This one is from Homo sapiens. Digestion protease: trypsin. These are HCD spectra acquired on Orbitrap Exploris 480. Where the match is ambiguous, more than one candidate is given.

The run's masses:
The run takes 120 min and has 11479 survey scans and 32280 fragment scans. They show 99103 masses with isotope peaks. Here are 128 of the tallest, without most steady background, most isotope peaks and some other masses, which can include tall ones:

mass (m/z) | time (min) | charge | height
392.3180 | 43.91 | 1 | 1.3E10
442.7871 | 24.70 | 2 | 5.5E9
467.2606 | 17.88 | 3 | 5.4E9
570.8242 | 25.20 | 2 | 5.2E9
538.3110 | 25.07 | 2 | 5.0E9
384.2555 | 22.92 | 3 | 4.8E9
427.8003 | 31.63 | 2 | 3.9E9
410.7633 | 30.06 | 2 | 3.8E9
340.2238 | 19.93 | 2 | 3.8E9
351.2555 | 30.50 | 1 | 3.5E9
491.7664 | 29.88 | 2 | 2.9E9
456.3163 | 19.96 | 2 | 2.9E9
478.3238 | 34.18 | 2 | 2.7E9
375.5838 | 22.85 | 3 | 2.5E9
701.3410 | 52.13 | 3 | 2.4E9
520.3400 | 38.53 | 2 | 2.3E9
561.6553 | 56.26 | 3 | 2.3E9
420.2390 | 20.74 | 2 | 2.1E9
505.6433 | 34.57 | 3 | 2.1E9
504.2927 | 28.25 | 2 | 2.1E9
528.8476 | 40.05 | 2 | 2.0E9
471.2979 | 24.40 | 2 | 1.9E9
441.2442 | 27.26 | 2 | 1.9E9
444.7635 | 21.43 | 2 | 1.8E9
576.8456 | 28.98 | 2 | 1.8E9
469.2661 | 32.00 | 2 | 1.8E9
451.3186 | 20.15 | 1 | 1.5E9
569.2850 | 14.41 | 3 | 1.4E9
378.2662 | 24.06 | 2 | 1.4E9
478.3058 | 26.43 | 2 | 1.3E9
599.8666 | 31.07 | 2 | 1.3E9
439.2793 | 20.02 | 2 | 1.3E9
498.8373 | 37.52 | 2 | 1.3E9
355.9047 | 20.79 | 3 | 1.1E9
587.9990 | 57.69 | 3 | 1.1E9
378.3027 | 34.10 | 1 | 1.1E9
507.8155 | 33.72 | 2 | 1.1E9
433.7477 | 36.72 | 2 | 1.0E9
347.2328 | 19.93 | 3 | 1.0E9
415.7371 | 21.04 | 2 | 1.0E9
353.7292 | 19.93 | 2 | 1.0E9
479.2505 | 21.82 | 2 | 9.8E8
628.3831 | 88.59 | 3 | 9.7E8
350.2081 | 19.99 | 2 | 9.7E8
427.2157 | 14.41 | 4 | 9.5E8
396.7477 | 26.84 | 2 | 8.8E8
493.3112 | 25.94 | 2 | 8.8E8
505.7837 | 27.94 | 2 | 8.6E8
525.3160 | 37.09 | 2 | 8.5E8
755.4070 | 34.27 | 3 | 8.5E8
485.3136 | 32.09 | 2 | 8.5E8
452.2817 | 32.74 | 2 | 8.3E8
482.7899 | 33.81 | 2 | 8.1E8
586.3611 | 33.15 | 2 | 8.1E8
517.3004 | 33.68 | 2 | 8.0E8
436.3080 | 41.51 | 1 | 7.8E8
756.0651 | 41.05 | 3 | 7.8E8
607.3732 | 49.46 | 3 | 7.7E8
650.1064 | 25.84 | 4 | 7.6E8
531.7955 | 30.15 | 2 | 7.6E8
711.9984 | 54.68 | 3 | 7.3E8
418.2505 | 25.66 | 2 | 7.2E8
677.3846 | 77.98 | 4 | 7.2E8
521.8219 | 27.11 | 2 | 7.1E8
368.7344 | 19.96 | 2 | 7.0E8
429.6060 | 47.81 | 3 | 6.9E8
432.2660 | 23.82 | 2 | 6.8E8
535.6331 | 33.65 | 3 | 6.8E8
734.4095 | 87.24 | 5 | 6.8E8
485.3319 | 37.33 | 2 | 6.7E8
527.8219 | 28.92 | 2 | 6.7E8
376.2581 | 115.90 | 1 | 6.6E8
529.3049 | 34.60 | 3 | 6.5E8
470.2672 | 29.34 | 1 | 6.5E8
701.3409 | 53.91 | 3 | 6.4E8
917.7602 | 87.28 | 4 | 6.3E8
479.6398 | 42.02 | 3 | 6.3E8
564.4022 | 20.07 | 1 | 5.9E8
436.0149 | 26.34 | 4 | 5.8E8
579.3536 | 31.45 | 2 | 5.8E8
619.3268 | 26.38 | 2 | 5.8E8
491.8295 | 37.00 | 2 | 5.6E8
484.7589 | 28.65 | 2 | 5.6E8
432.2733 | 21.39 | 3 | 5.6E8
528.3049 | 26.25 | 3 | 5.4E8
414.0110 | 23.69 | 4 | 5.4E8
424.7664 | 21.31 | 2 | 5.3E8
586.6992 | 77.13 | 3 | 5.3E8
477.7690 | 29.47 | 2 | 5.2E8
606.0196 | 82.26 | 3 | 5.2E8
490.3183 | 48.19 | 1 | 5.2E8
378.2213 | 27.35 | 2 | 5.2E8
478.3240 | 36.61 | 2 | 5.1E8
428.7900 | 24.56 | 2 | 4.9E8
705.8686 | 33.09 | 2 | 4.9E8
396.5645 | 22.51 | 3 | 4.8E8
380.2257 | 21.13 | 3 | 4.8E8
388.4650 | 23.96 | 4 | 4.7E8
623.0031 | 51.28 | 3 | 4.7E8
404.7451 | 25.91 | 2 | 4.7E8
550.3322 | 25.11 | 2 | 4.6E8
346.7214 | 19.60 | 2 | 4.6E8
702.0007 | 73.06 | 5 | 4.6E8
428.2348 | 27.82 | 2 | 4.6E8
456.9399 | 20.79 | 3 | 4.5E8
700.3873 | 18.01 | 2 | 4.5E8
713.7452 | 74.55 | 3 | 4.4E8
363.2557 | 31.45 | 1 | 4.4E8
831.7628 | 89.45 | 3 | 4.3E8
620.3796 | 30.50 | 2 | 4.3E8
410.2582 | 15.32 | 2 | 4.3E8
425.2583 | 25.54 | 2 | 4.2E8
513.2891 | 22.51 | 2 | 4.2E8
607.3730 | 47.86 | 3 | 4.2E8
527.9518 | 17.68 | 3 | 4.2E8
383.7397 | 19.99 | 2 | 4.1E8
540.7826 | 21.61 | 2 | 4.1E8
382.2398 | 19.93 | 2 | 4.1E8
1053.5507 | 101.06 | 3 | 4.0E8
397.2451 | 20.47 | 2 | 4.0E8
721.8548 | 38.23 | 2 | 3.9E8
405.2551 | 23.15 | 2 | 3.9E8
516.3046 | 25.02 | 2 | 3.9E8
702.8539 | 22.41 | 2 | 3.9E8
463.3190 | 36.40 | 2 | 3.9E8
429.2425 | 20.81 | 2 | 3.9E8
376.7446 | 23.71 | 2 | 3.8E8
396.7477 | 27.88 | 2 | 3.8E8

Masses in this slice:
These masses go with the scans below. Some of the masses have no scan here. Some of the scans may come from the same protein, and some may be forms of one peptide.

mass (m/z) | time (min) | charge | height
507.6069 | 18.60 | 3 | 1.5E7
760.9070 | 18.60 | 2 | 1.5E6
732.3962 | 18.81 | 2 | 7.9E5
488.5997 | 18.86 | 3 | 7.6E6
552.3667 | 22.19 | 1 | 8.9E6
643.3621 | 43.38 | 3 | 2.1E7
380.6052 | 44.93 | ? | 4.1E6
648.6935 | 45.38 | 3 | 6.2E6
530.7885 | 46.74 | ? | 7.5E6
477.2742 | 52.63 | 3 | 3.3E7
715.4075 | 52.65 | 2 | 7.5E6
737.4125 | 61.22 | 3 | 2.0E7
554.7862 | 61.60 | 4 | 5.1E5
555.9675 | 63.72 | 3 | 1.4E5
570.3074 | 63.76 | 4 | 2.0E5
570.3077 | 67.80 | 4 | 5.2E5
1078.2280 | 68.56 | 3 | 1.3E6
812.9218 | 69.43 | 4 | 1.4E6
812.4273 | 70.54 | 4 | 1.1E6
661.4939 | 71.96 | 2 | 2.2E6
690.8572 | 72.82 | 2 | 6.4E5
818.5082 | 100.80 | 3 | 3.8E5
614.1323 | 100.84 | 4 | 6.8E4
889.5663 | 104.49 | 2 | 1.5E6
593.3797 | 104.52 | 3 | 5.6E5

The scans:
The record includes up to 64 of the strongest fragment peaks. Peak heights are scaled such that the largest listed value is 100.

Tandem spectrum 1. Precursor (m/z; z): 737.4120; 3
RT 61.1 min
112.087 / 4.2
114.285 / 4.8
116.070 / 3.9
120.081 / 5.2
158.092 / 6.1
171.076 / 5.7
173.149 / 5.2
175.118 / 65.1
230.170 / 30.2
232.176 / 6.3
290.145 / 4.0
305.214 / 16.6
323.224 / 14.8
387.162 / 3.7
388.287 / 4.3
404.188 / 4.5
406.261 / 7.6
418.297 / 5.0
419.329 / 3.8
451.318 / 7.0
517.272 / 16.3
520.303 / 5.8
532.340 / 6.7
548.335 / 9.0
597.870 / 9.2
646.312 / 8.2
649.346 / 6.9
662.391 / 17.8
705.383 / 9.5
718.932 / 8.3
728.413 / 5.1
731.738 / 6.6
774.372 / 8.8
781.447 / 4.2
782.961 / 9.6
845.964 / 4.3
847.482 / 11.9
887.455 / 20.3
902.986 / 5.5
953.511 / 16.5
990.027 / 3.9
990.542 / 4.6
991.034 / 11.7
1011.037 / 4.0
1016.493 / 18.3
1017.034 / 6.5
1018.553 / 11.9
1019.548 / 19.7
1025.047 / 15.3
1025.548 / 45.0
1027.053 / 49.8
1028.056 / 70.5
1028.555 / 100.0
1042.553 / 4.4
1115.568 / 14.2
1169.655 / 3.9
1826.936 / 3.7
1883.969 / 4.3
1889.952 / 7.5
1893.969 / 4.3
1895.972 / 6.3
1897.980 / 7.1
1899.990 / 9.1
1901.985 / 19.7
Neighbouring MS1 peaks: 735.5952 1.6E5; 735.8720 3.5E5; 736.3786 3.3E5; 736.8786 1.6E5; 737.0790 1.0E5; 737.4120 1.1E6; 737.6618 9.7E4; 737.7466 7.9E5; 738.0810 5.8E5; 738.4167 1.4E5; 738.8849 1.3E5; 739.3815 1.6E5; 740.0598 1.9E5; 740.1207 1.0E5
Suggested sequence: (+304.21)-TNE(+14.02)K(+304.21)VELQELNDR, strong
Peaks accounted for: imm. R-NH3 = 112.09, y1-NH3 = 158.09, y1 = 175.12, y2 = 290.15, cleaved tag = 305.21, y3-NH3 = 387.16, y3 = 404.19, b1 = 406.26, y4 = 517.27, b2 = 520.30, b4++ = 548.34, b5++ = 597.87, y5 = 646.31, b6++ = 662.39, b7++ = 718.93, precursor-NH3+++ = 731.74, y6 = 774.37, b8++ = 782.96, y11++ = 845.96, b9++ = 847.48, y7 = 887.46, y12++ = 902.99, y8 = 1016.49, b12++ = 1018.55, y9 = 1115.57

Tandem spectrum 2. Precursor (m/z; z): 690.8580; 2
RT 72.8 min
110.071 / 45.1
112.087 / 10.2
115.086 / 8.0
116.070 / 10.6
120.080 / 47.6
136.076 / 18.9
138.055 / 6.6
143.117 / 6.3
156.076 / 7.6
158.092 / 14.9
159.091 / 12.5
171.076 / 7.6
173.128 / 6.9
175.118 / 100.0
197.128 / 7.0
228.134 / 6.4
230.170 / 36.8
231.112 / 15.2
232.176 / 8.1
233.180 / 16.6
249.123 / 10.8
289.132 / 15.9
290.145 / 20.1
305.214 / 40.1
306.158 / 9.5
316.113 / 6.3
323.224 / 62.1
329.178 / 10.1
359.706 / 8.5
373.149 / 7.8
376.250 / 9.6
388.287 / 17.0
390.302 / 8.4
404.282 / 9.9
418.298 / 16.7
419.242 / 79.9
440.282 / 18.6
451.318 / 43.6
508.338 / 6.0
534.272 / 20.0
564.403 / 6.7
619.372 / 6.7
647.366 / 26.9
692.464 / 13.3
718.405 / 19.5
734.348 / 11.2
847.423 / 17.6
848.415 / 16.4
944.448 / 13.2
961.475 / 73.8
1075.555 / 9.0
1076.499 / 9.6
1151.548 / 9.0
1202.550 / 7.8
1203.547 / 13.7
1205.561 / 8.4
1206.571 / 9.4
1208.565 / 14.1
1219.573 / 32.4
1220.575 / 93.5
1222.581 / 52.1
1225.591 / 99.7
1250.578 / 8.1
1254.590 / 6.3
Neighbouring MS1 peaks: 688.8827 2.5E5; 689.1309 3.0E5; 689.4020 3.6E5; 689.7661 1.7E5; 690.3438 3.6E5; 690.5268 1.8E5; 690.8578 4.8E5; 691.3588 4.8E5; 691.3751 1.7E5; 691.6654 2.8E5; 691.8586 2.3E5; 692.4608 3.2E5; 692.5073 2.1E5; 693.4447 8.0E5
Suggested sequence: (+304.21)-DNLAEDIMR, very strong
Peaks accounted for: imm. R-NH3 = 112.09, y1-NH3 = 158.09, y1 = 175.12, y2-NH3 = 289.13, cleaved tag = 305.21, y2 = 306.16, internal AED = 316.11, y3 = 419.24, y4 = 534.27, a3 = 619.37, b3 = 647.37, b4 = 718.41, y6 = 734.35, y8 = 961.48, b7 = 1075.56

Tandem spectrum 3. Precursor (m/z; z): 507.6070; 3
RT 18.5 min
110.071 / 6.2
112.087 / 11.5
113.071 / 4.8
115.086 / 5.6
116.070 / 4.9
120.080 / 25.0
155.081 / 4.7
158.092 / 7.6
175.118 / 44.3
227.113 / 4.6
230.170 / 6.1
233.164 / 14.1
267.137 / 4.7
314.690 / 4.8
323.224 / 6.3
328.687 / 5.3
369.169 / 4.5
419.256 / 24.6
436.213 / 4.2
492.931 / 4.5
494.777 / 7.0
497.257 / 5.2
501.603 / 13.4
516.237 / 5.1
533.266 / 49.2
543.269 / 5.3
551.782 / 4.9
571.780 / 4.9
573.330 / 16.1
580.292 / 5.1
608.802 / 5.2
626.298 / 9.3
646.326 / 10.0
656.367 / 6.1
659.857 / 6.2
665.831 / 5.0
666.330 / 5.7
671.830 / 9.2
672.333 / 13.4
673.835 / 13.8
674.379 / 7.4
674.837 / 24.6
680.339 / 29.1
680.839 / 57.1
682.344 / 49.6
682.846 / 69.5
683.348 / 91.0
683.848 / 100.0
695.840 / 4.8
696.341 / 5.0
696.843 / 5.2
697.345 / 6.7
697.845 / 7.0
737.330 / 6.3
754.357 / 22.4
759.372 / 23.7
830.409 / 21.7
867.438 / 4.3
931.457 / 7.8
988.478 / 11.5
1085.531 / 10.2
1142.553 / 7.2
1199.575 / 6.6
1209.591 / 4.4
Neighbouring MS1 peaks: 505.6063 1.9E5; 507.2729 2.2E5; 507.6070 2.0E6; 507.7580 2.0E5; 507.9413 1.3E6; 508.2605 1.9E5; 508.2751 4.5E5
Suggested sequence: (+304.21)-GGPGTASRPSSSR, very strong
Peaks accounted for: imm. R-NH3 = 112.09, y1-NH3 = 158.09, y1 = 175.12, y5++ = 267.14, b2 = 419.26, y4 = 436.21, b8++ = 494.78, precursor-H2O+++ = 501.60, y5-NH3 = 516.24, y5 = 533.27, y11-NH3++ = 543.27, y11++ = 551.78, y12-NH3++ = 571.78, b4 = 573.33, y12++ = 580.29, b5-H2O = 656.37, b5 = 674.38, y7-NH3 = 759.37, y8-NH3 = 830.41, y9-NH3 = 931.46, y10-NH3 = 988.48, y11-NH3 = 1085.53, y12-NH3 = 1142.55

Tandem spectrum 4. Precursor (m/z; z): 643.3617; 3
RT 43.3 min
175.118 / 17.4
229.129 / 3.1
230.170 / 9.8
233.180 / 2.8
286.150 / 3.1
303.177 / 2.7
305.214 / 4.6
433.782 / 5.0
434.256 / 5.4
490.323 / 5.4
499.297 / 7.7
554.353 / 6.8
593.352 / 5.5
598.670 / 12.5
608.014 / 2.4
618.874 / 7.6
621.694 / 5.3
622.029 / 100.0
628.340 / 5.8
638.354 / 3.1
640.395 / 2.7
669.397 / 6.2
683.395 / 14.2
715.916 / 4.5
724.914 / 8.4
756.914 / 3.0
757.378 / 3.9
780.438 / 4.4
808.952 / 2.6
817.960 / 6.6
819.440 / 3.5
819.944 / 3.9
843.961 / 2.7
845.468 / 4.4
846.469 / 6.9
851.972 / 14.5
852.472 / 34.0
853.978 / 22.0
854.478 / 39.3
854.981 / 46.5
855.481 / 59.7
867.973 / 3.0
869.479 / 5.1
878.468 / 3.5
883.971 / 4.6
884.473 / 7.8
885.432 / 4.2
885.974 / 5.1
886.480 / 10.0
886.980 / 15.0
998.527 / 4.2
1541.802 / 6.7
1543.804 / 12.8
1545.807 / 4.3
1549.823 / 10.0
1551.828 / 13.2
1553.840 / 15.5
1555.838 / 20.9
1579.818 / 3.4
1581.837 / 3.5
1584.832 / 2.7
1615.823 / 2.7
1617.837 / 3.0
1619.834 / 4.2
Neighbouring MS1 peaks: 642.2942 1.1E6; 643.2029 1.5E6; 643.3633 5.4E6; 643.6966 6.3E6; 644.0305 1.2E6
Suggested sequence: (+304.21)-EK(+304.21)LQEEM(+15.99)LQR, strong
Peaks accounted for: y1 = 175.12, y2-NH3 = 286.15, y2 = 303.18, cleaved tag = 305.21, b2++ = 433.78, b1 = 434.26, b3++ = 490.32, y4-CH4SO = 499.30, b4++ = 554.35, b5++ = 618.87, precursor-CH4SO+++ = 622.03, y5-CH4SO = 628.34, b6++ = 683.40, b7++ = 756.91, y6-CH4SO = 757.38, y8-CH4SO = 998.53

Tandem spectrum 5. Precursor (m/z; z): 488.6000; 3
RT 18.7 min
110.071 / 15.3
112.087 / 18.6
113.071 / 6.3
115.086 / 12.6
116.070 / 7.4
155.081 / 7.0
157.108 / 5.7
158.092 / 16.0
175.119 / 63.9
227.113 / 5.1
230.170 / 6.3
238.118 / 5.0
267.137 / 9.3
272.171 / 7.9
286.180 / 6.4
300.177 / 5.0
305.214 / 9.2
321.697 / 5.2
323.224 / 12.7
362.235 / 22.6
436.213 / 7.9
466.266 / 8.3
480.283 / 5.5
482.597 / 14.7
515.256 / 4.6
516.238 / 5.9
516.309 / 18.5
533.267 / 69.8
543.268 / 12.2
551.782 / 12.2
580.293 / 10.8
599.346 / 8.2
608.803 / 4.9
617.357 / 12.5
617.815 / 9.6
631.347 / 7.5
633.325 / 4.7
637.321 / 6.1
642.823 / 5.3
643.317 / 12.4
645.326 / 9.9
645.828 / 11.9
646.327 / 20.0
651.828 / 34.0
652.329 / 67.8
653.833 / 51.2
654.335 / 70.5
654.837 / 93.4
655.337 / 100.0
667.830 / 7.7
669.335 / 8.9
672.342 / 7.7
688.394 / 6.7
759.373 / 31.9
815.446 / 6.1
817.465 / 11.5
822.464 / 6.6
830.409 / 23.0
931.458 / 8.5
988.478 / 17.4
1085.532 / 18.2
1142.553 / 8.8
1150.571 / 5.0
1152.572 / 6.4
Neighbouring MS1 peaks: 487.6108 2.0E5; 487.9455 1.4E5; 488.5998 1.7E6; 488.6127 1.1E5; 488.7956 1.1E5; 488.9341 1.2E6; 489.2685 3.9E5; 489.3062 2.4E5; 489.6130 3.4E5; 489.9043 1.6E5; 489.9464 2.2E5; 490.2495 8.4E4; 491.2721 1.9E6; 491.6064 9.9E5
Against scan 3, the neutral mass is about 57.02 Da lighter. Shared peaks include scan 3's y1, y4, y5, y5++ and y11++. Shifted by that mass, divided by the ion's charge: scan 3's b2 to 362.24 (b1 here), b4 to 516.31 (b3 here), b5 to 617.36 (b4 here), b8++ to 466.27 (b7++ here).
Suggested sequence: (+304.21)-GPGTASRPSSSR, very strong
Peaks accounted for: imm. R-NH3 = 112.09, y1-H2O = 157.11, y1-NH3 = 158.09, y1 = 175.12, y5++ = 267.14, cleaved tag = 305.21, b1 = 362.24, y4 = 436.21, b7++ = 466.27, precursor-H2O+++ = 482.60, y5-H2O = 515.26, y5-NH3 = 516.24, b3 = 516.31, y5 = 533.27, y11-NH3++ = 543.27, y11++ = 551.78, b4-H2O = 599.35, b4 = 617.36, y6-NH3 = 672.34, b5 = 688.39, y7-NH3 = 759.37, y8-NH3 = 830.41, y9-NH3 = 931.46, y10-NH3 = 988.48, y11-NH3 = 1085.53

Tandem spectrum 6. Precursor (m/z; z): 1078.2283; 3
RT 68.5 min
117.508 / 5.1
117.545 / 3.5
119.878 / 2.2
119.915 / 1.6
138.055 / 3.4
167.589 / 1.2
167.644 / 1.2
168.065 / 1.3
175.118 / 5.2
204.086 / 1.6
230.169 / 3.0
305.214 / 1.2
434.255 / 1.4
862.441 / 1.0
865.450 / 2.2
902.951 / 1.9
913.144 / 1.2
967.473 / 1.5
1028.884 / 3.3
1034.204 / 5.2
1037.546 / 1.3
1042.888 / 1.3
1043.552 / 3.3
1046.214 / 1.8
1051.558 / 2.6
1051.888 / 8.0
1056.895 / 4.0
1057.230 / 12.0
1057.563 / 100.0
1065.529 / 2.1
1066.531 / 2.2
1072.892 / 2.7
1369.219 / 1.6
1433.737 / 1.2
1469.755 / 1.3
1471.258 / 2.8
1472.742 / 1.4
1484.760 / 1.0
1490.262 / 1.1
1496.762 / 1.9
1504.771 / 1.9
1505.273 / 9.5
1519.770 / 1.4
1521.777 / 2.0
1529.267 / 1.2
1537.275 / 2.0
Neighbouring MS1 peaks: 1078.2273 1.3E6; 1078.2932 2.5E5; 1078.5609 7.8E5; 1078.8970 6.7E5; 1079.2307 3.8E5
Suggested sequence: (+304.21)-EK(+304.21)LQEEM(+15.99)LQREEAENTLQSFR, weak
Peaks accounted for: y1 = 175.12, cleaved tag = 305.21, b1 = 434.26, y7 = 865.45, precursor-CH4SO+++ = 1056.90, precursor-CH4SO+++ isotope = 1057.23, y9 = 1065.53, y9 isotope = 1066.53

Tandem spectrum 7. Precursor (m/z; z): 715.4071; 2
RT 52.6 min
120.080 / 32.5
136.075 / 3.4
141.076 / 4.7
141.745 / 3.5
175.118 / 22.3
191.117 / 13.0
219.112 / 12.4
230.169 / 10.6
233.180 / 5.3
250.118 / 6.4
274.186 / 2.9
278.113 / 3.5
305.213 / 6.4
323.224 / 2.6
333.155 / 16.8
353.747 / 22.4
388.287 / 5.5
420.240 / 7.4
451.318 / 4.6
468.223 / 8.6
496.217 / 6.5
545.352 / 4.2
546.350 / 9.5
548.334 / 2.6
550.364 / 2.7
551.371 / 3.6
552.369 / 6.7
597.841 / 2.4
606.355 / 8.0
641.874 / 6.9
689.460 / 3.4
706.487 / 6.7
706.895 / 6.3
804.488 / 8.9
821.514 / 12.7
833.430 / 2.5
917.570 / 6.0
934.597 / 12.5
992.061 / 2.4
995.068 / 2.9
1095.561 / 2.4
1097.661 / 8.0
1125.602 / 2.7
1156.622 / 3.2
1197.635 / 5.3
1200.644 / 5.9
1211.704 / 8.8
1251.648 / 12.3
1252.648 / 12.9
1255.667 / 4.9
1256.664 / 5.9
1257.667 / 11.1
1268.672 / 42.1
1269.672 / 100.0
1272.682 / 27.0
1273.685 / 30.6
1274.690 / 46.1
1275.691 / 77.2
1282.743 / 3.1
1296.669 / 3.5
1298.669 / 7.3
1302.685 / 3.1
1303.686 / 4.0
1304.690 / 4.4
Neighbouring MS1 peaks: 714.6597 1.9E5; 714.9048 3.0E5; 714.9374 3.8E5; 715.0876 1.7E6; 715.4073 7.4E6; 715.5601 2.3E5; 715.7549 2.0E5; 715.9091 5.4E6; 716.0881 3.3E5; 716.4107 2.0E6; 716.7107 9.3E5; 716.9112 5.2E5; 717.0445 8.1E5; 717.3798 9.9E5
Suggested sequence: FANYIDK(+304.21)VR, very strong
Peaks accounted for: imm. F = 120.08, imm. Y = 136.08, y1 = 175.12, a2 = 191.12, b2 = 219.11, y2 = 274.19, cleaved tag = 305.21, b3 = 333.16, a4 = 468.22, b4 = 496.22, y7-NH3++ = 597.84, y7++ = 606.36, y8++ = 641.87, y3-NH3 = 689.46, y3 = 706.49, precursor-NH3++ = 706.90, y4-NH3 = 804.49, y4 = 821.51, y5-NH3 = 917.57, y5 = 934.60, y6 = 1097.66, b7 = 1156.62, y7 = 1211.70, y8 = 1282.74

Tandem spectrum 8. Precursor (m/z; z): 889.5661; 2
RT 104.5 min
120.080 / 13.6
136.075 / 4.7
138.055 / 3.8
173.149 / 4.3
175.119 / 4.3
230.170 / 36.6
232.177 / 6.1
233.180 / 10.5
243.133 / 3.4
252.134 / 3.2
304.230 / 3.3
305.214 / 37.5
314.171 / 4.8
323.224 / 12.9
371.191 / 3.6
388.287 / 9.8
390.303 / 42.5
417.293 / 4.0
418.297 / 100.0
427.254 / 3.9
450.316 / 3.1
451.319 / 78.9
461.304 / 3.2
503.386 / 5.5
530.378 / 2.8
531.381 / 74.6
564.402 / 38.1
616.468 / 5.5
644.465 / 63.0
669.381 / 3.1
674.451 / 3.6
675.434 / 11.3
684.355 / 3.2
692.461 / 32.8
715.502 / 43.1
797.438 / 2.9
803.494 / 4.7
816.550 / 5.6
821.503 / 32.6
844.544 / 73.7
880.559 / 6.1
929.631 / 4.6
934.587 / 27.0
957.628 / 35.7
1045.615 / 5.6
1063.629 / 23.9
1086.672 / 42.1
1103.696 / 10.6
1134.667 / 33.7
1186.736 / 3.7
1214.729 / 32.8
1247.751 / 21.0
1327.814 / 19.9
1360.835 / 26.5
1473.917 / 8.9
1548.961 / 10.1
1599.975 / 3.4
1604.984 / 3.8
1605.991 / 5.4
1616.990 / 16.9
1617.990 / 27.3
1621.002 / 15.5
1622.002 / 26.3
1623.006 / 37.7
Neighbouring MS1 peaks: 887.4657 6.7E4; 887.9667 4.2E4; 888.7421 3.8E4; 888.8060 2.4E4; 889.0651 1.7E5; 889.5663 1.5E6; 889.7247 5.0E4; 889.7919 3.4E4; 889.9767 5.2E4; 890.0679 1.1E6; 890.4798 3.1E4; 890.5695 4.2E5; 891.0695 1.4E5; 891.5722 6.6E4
Suggested sequence: (+304.21)-ILLAELEQLK(+304.21), very strong
Peaks accounted for: internal EL = 243.13, cleaved tag = 305.21, internal LAE = 314.17, internal LEQ = 371.19, a1 = 390.30, b1 = 418.30, internal LLAE = 427.25, y1 = 451.32, a2 = 503.39, b2 = 531.38, y2 = 564.40, a3 = 616.47, b3 = 644.47, y3-H2O = 674.45, y3-NH3 = 675.43, y3 = 692.46, b4 = 715.50, y4-H2O = 803.49, a5 = 816.55, y4 = 821.50, b5 = 844.54, precursor-H2O++ = 880.56, a6 = 929.63, y5 = 934.59, b6 = 957.63, y6-H2O = 1045.62, y6 = 1063.63, b7 = 1086.67, y7 = 1134.67, a8 = 1186.74, b8 = 1214.73, y8 = 1247.75, b9 = 1327.81, y9 = 1360.84

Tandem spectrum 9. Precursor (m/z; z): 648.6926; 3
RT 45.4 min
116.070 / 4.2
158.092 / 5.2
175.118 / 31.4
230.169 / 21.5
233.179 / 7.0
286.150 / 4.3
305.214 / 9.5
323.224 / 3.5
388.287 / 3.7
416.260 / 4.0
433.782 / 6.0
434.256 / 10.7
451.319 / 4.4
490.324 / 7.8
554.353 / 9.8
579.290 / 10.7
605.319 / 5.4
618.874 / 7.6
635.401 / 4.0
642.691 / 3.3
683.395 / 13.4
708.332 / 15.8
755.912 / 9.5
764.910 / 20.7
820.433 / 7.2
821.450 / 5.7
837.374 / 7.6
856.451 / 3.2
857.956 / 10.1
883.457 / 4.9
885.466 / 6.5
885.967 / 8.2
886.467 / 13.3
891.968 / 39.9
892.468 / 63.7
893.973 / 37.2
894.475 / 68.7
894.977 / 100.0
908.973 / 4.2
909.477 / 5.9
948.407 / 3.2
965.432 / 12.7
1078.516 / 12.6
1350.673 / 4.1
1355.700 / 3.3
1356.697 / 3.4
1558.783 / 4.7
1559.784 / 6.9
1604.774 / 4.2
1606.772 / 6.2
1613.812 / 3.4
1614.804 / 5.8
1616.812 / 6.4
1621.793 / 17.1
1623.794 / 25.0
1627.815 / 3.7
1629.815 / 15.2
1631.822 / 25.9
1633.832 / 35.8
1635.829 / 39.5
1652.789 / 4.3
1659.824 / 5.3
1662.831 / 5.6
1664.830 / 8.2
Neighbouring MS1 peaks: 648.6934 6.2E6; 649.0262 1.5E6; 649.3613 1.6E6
Against scan 4, this peptide measures about 15.99 Da heavier. The peaks in common include that scan's b1, b2++, b3++, b4++, b5++, b6++ and y1. Moved by the same mass, divided by the ion's charge: that scan's b7++ to 764.91.
Suggested sequence: (+304.21)-EK(+304.21)LQEEM(+31.99)LQR, strong
Peaks accounted for: y1-NH3 = 158.09, y1 = 175.12, y2-NH3 = 286.15, cleaved tag = 305.21, y3 = 416.26, b2++ = 433.78, b1 = 434.26, b3++ = 490.32, b4++ = 554.35, y4 = 579.29, b5++ = 618.87, precursor-H2O+++ = 642.69, b6++ = 683.40, y5 = 708.33, y9++ = 755.91, b7++ = 764.91, b8++ = 821.45, y6 = 837.37, y7-NH3 = 948.41, y7 = 965.43, y8 = 1078.52

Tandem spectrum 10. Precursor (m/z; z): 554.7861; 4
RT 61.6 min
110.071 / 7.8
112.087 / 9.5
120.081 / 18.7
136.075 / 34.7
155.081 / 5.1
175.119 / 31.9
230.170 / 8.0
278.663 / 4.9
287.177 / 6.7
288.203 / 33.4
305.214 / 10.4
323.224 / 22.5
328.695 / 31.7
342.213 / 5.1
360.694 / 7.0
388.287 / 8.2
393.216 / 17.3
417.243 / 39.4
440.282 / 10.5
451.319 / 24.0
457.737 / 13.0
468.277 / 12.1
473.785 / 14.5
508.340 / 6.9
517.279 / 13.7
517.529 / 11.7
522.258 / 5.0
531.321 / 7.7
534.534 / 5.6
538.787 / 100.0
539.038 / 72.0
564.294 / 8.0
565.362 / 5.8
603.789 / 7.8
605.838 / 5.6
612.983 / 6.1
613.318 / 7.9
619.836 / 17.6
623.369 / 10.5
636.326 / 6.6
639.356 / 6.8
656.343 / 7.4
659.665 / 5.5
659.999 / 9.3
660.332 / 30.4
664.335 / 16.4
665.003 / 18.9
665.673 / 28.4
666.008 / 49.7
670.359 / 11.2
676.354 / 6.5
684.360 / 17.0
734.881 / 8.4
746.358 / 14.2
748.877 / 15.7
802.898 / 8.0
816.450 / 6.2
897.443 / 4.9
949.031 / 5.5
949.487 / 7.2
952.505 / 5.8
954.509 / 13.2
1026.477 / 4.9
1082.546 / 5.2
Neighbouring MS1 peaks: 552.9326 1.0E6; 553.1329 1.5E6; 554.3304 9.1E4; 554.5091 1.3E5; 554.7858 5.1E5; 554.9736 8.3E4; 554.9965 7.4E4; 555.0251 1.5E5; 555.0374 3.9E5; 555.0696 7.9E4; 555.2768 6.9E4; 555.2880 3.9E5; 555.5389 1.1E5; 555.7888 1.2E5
Suggested sequence: (+304.21)-SRLGDLYEEEM(+15.99)RELR, very strong
Peaks accounted for: imm. R-NH3 = 112.09, imm. Y = 136.08, y1 = 175.12, y4-NH3++ = 278.66, y4++ = 287.18, y2 = 288.20, cleaved tag = 305.21, y5-CH4SO++ = 328.70, y5++ = 360.69, y3 = 417.24, b6++ = 473.79, b2-NH3 = 531.32, precursor-CH4SO++++ = 538.79, precursor-CH4SO++++ isotope = 539.04, b8++ = 619.84, b9++ = 684.36, b10++ = 748.88, b5-NH3 = 816.45

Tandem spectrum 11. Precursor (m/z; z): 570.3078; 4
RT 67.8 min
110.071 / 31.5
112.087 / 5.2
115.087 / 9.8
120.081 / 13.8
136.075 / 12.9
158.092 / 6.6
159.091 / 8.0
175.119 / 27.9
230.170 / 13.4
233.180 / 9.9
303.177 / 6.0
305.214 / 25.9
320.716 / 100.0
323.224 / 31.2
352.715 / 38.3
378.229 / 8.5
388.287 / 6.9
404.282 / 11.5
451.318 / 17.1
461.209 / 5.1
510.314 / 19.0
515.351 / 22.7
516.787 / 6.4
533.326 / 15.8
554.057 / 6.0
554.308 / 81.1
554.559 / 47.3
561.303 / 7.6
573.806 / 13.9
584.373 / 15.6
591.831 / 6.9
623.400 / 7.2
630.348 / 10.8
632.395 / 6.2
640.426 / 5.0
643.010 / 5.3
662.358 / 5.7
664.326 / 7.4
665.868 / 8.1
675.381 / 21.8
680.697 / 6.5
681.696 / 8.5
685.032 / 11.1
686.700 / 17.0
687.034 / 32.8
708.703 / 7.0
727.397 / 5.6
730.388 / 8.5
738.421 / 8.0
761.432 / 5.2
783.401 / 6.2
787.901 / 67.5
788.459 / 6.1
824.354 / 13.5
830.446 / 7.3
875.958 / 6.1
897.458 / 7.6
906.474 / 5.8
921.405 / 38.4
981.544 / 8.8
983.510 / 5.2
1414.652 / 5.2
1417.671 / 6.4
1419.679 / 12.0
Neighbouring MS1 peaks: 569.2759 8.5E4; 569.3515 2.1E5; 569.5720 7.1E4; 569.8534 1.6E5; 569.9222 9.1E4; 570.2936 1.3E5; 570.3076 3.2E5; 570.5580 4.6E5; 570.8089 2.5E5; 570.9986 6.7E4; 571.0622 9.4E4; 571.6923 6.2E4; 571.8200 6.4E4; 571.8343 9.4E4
Suggested sequence: (+304.21)-VEVERDNLAEDIM(+15.99)RLR, very strong
Peaks accounted for: imm. R-NH3 = 112.09, y1-NH3 = 158.09, y1 = 175.12, cleaved tag = 305.21, y5-CH4SO++ = 320.72, y5++ = 352.72, b1 = 404.28, b6++ = 516.79, b2 = 533.33, precursor-CH4SO++++ = 554.31, precursor-CH4SO++++ isotope = 554.56, b7++ = 573.81, b8++ = 630.35, b3 = 632.40, y5-CH4SO = 640.43, b9++ = 665.87, b10++ = 730.39, b4 = 761.43, b11++ = 787.90

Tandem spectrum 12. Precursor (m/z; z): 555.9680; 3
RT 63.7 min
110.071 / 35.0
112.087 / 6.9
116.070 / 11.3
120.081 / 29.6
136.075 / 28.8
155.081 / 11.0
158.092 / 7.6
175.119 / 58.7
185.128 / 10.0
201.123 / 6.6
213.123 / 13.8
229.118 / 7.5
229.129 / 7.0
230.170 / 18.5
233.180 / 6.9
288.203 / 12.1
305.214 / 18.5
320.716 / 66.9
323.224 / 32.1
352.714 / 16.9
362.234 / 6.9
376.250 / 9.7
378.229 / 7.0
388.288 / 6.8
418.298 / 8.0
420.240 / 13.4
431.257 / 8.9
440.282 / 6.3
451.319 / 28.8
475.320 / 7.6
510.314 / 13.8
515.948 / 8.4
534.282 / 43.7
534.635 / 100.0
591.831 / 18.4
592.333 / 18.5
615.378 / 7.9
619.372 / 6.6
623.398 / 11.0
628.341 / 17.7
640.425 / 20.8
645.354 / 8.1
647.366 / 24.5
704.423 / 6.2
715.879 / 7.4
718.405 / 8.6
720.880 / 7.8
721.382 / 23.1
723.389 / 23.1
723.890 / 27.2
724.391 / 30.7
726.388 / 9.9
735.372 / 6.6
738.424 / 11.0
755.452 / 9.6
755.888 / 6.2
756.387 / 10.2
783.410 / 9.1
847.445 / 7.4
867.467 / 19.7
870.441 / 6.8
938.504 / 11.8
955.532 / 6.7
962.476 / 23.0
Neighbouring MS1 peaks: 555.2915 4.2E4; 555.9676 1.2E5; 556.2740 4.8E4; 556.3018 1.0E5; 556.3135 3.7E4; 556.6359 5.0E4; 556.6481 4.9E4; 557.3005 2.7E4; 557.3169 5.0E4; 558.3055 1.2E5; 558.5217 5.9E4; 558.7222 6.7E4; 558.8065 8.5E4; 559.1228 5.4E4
Compared with scan 2, this peptide measures about 285.18 Da heavier. The peaks in common include scan 2's b3, b4 and y1. Moved by the same mass: that scan's y3 to 704.42 (y5 here).
Suggested sequence: (+304.21)-DNLAEDIM(+15.99)RLR, very strong
Peaks accounted for: imm. R-NH3 = 112.09, y1-NH3 = 158.09, y1 = 175.12, y2 = 288.20, cleaved tag = 305.21, y5-CH4SO++ = 320.72, y5++ = 352.71, b1 = 420.24, b2 = 534.28, precursor-CH4SO+++ = 534.64, a3 = 619.37, y5-CH4SO = 640.43, b3 = 647.37, y5 = 704.42, b4 = 718.41, y6-CH4SO = 755.45, b5 = 847.45, y8-CH4SO = 955.53, b6 = 962.48

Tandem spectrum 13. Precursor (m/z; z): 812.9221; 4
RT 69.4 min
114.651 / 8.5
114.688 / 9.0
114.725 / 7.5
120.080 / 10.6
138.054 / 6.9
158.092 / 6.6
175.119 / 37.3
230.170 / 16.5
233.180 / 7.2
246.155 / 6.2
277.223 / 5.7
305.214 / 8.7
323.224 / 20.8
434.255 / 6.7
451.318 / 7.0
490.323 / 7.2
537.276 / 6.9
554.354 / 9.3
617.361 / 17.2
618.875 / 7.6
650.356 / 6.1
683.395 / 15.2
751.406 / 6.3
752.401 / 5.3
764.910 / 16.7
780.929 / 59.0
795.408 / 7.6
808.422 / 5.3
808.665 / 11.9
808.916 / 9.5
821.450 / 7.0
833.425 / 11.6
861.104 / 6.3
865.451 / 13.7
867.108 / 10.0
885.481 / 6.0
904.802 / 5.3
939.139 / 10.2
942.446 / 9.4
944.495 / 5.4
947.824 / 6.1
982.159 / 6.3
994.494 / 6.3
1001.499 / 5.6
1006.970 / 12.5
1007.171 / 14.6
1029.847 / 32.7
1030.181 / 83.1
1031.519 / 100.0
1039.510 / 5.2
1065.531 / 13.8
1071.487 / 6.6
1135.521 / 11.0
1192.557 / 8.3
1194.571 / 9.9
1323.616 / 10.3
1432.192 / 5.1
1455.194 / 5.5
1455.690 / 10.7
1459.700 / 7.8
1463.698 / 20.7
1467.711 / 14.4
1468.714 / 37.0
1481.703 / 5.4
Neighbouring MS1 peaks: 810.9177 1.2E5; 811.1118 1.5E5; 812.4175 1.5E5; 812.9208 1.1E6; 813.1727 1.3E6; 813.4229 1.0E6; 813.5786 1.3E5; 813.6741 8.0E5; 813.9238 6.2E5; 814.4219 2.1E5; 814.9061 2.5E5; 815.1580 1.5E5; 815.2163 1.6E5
Compared with scan 9, this peptide measures about 1304.60 Da heavier. Recurring here: that scan's b1, b3++, b4++, b5++, b6++, b7++, b8++ and y1.
Suggested sequence: (+304.21)-EK(+304.21)LQEEM(+31.99)LQREEAENTLQSFR, strong
Peaks accounted for: imm. F = 120.08, y1-NH3 = 158.09, y1 = 175.12, cleaved tag = 305.21, b1 = 434.26, b3++ = 490.32, y4 = 537.28, b4++ = 554.35, b5++ = 618.88, y5 = 650.36, b6++ = 683.40, y6 = 751.41, b13+++ = 752.40, b7++ = 764.91, b14+++ = 795.41, precursor-H2O++++ = 808.42, precursor-NH3++++ = 808.67, precursor-NH3++++ isotope = 808.92, b8++ = 821.45, b15+++ = 833.43, y7 = 865.45, b16+++ = 867.11, b9++ = 885.48, b17+++ = 904.80, y20+++ = 939.14, y15++ = 942.45, y8 = 994.49, y16++ = 1006.97, y9 = 1065.53, y17++ = 1071.49, y18++ = 1135.52, y10 = 1194.57, y11 = 1323.62

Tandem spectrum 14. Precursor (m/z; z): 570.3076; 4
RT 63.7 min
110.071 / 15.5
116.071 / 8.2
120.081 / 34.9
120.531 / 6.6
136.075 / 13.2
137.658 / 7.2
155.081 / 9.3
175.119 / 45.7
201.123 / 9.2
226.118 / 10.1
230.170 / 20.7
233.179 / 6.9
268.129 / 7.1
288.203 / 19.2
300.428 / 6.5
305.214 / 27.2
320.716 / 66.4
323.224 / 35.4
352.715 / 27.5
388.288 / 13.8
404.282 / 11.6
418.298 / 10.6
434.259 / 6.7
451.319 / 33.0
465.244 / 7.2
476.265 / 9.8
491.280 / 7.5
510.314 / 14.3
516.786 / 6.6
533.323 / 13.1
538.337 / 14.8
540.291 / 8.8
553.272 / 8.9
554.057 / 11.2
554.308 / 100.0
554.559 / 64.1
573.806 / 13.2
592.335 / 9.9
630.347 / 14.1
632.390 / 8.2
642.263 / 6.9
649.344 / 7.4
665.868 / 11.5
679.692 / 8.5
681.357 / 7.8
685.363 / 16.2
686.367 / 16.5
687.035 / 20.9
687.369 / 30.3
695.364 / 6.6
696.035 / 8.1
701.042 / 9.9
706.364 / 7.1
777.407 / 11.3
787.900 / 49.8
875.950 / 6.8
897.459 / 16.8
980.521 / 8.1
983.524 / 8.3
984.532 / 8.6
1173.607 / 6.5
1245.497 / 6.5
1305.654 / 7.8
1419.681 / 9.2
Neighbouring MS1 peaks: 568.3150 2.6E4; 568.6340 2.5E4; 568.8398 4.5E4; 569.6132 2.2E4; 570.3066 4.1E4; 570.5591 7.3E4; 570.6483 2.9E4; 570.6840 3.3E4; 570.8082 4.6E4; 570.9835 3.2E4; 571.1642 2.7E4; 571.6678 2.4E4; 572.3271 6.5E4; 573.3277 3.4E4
The same precursor as scan 11, but 4 min earlier. Shared peaks include that scan's b3, b6++, b7++, b8++, b9++, b11++, y1 and y5++.
Suggested sequence: (+304.21)-VEVERDNLAEDIM(+15.99)RLR, very strong
Peaks accounted for: y1 = 175.12, y2 = 288.20, cleaved tag = 305.21, y5-CH4SO++ = 320.72, y5++ = 352.72, b1 = 404.28, b6++ = 516.79, b2 = 533.32, precursor-CH4SO++++ = 554.31, precursor-CH4SO++++ isotope = 554.56, b7++ = 573.81, b8++ = 630.35, b3 = 632.39, b9++ = 665.87, b11++ = 787.90

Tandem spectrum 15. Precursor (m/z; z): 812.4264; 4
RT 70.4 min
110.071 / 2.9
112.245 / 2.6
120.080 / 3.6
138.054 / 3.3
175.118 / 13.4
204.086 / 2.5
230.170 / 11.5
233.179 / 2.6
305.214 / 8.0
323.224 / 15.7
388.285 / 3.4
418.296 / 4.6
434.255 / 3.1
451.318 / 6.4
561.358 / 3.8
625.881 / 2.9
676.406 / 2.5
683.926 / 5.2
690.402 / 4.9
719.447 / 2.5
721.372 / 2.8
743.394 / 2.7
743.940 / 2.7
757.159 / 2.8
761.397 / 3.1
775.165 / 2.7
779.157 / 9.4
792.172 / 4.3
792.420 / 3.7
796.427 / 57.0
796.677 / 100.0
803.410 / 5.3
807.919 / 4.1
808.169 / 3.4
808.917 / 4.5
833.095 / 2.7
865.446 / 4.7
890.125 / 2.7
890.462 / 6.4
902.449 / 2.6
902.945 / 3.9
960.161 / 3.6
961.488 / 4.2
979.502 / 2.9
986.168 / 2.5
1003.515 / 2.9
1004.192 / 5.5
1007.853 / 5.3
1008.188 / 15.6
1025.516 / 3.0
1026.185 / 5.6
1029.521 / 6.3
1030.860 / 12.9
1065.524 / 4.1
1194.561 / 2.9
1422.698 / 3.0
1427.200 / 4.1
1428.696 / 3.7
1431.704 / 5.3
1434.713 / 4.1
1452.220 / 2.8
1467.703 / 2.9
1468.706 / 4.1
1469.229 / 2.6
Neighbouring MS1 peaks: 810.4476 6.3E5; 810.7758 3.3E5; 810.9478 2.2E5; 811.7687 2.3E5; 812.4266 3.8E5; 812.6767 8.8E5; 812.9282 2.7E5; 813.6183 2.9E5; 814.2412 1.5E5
Suggested sequence: (+304.21)-EK(+304.21)LQE(+14.02)EM(+15.99)LQREEAENTLQSFR, very weak; else (+304.21)-E(+14.02)K(+304.21)LQEEM(+15.99)LQREEAENTLQSFR, very weak
Peaks accounted for under the best match: imm. F = 120.08, y1 = 175.12, cleaved tag = 305.21, b1 = 434.26, b5++ = 625.88, b6++ = 690.40, precursor-CH4SO++++ = 796.43, precursor-CH4SO++++ isotope = 796.68, precursor-H2O++++ = 807.92, precursor-NH3++++ = 808.17, y7 = 865.45, y9 = 1065.52, y10 = 1194.56

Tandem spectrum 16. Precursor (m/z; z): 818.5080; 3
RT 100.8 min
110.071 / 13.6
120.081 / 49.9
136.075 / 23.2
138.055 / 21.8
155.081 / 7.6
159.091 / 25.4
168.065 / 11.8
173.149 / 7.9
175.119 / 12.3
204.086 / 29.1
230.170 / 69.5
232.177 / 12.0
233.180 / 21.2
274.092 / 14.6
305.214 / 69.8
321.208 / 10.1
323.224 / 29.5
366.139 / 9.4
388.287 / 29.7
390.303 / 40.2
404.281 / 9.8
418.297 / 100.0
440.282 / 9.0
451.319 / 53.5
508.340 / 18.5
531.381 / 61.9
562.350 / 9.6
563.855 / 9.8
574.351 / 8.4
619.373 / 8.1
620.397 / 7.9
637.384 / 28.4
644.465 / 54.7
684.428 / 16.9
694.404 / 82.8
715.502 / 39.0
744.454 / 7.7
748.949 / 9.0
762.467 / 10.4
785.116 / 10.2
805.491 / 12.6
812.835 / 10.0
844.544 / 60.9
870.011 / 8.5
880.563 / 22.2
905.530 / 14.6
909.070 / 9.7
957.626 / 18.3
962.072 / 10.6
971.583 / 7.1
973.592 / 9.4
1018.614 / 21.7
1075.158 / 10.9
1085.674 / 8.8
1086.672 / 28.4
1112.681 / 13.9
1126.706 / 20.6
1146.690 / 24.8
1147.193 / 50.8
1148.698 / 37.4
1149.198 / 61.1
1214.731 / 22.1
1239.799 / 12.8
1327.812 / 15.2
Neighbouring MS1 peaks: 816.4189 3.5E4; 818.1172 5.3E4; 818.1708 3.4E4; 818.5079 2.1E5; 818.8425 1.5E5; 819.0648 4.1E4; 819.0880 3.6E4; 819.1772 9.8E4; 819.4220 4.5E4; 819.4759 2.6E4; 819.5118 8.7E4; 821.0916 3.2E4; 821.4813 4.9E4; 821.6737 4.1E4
Compared with scan 8, the neutral mass is about 675.38 Da heavier. Shared peaks include that scan's b3, b4, b5, b6, b7, b8, b9 and y1. Shifted by that mass: that scan's y2 to 1239.80 (y6 here).
Suggested sequence: (+304.21)-ILLAELEQLK(+304.21)GQ(+0.98)GK(+304.21), very strong
Peaks accounted for: cleaved tag = 305.21, a1 = 390.30, b1 = 418.30, y1 = 451.32, y2 = 508.34, b2 = 531.38, y5++ = 563.86, y3-H2O = 619.37, y6++ = 620.40, y3 = 637.38, b3 = 644.47, y7++ = 684.43, y4 = 694.40, b4 = 715.50, y8++ = 748.95, y9++ = 805.49, precursor-NH3+++ = 812.84, b5 = 844.54, y10++ = 870.01, b10++ = 880.56, y11++ = 905.53, b11++ = 909.07, b6 = 957.63, y12++ = 962.07, b12++ = 973.59, y13++ = 1018.61, b7 = 1086.67, y5 = 1126.71, b8 = 1214.73, y6 = 1239.80, b9 = 1327.81

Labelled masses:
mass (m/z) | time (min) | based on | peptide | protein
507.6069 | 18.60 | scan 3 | (+304.21)-GGPGTASRPSSSR | VIM
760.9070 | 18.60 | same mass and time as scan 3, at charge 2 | (+304.21)-GGPGTASRPSSSR | VIM
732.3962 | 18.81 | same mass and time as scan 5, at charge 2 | (+304.21)-GPGTASRPSSSR | VIM
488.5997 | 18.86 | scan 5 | (+304.21)-GPGTASRPSSSR | VIM
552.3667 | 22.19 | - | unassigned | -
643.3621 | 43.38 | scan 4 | (+304.21)-EK(+304.21)LQEEM(+15.99)LQR | VIM
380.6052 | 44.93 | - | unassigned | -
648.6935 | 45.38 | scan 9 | (+304.21)-EK(+304.21)LQEEM(+31.99)LQR | VIM
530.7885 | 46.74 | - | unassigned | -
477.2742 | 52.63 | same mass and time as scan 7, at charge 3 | FANYIDK(+304.21)VR | VIM
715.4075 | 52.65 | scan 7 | FANYIDK(+304.21)VR | VIM
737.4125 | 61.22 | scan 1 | (+304.21)-TNE(+14.02)K(+304.21)VELQELNDR | VIM (or a close relative)
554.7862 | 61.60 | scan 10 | (+304.21)-SRLGDLYEEEM(+15.99)RELR | VIM
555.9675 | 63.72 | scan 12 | (+304.21)-DNLAEDIM(+15.99)RLR | VIM
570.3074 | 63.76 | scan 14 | (+304.21)-VEVERDNLAEDIM(+15.99)RLR | VIM
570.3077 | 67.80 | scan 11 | (+304.21)-VEVERDNLAEDIM(+15.99)RLR | VIM
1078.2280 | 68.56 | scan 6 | (+304.21)-EK(+304.21)LQEEM(+15.99)LQREEAENTLQSFR (uncertain) | VIM, if the peptide is right
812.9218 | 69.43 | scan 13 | (+304.21)-EK(+304.21)LQEEM(+31.99)LQREEAENTLQSFR | VIM
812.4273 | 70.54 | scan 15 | (+304.21)-EK(+304.21)LQE(+14.02)EM(+15.99)LQREEAENTLQSFR (only a guess) | VIM, if the peptide is right
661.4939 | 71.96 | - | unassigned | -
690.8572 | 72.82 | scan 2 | (+304.21)-DNLAEDIMR | VIM
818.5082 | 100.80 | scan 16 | (+304.21)-ILLAELEQLK(+304.21)GQ(+0.98)GK(+304.21) | VIM
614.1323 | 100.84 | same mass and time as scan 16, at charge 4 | (+304.21)-ILLAELEQLK(+304.21)GQ(+0.98)GK(+304.21) | VIM
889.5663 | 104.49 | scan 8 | (+304.21)-ILLAELEQLK(+304.21) | VIM
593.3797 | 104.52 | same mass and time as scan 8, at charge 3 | (+304.21)-ILLAELEQLK(+304.21) | VIM

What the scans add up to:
- Scans 1, 2, 3, 4, 5, 7, 8, 9, 10, 11, 12, 13, 14 and 16: 12 peptides of Vimentin (VIM, P08670). These scans cover residues 16-28, 101-122, 130-158 and 171-207 of its 466 residues. 1 of the peptides could also come from a close relative. Scans 6 and 15 may belong here too.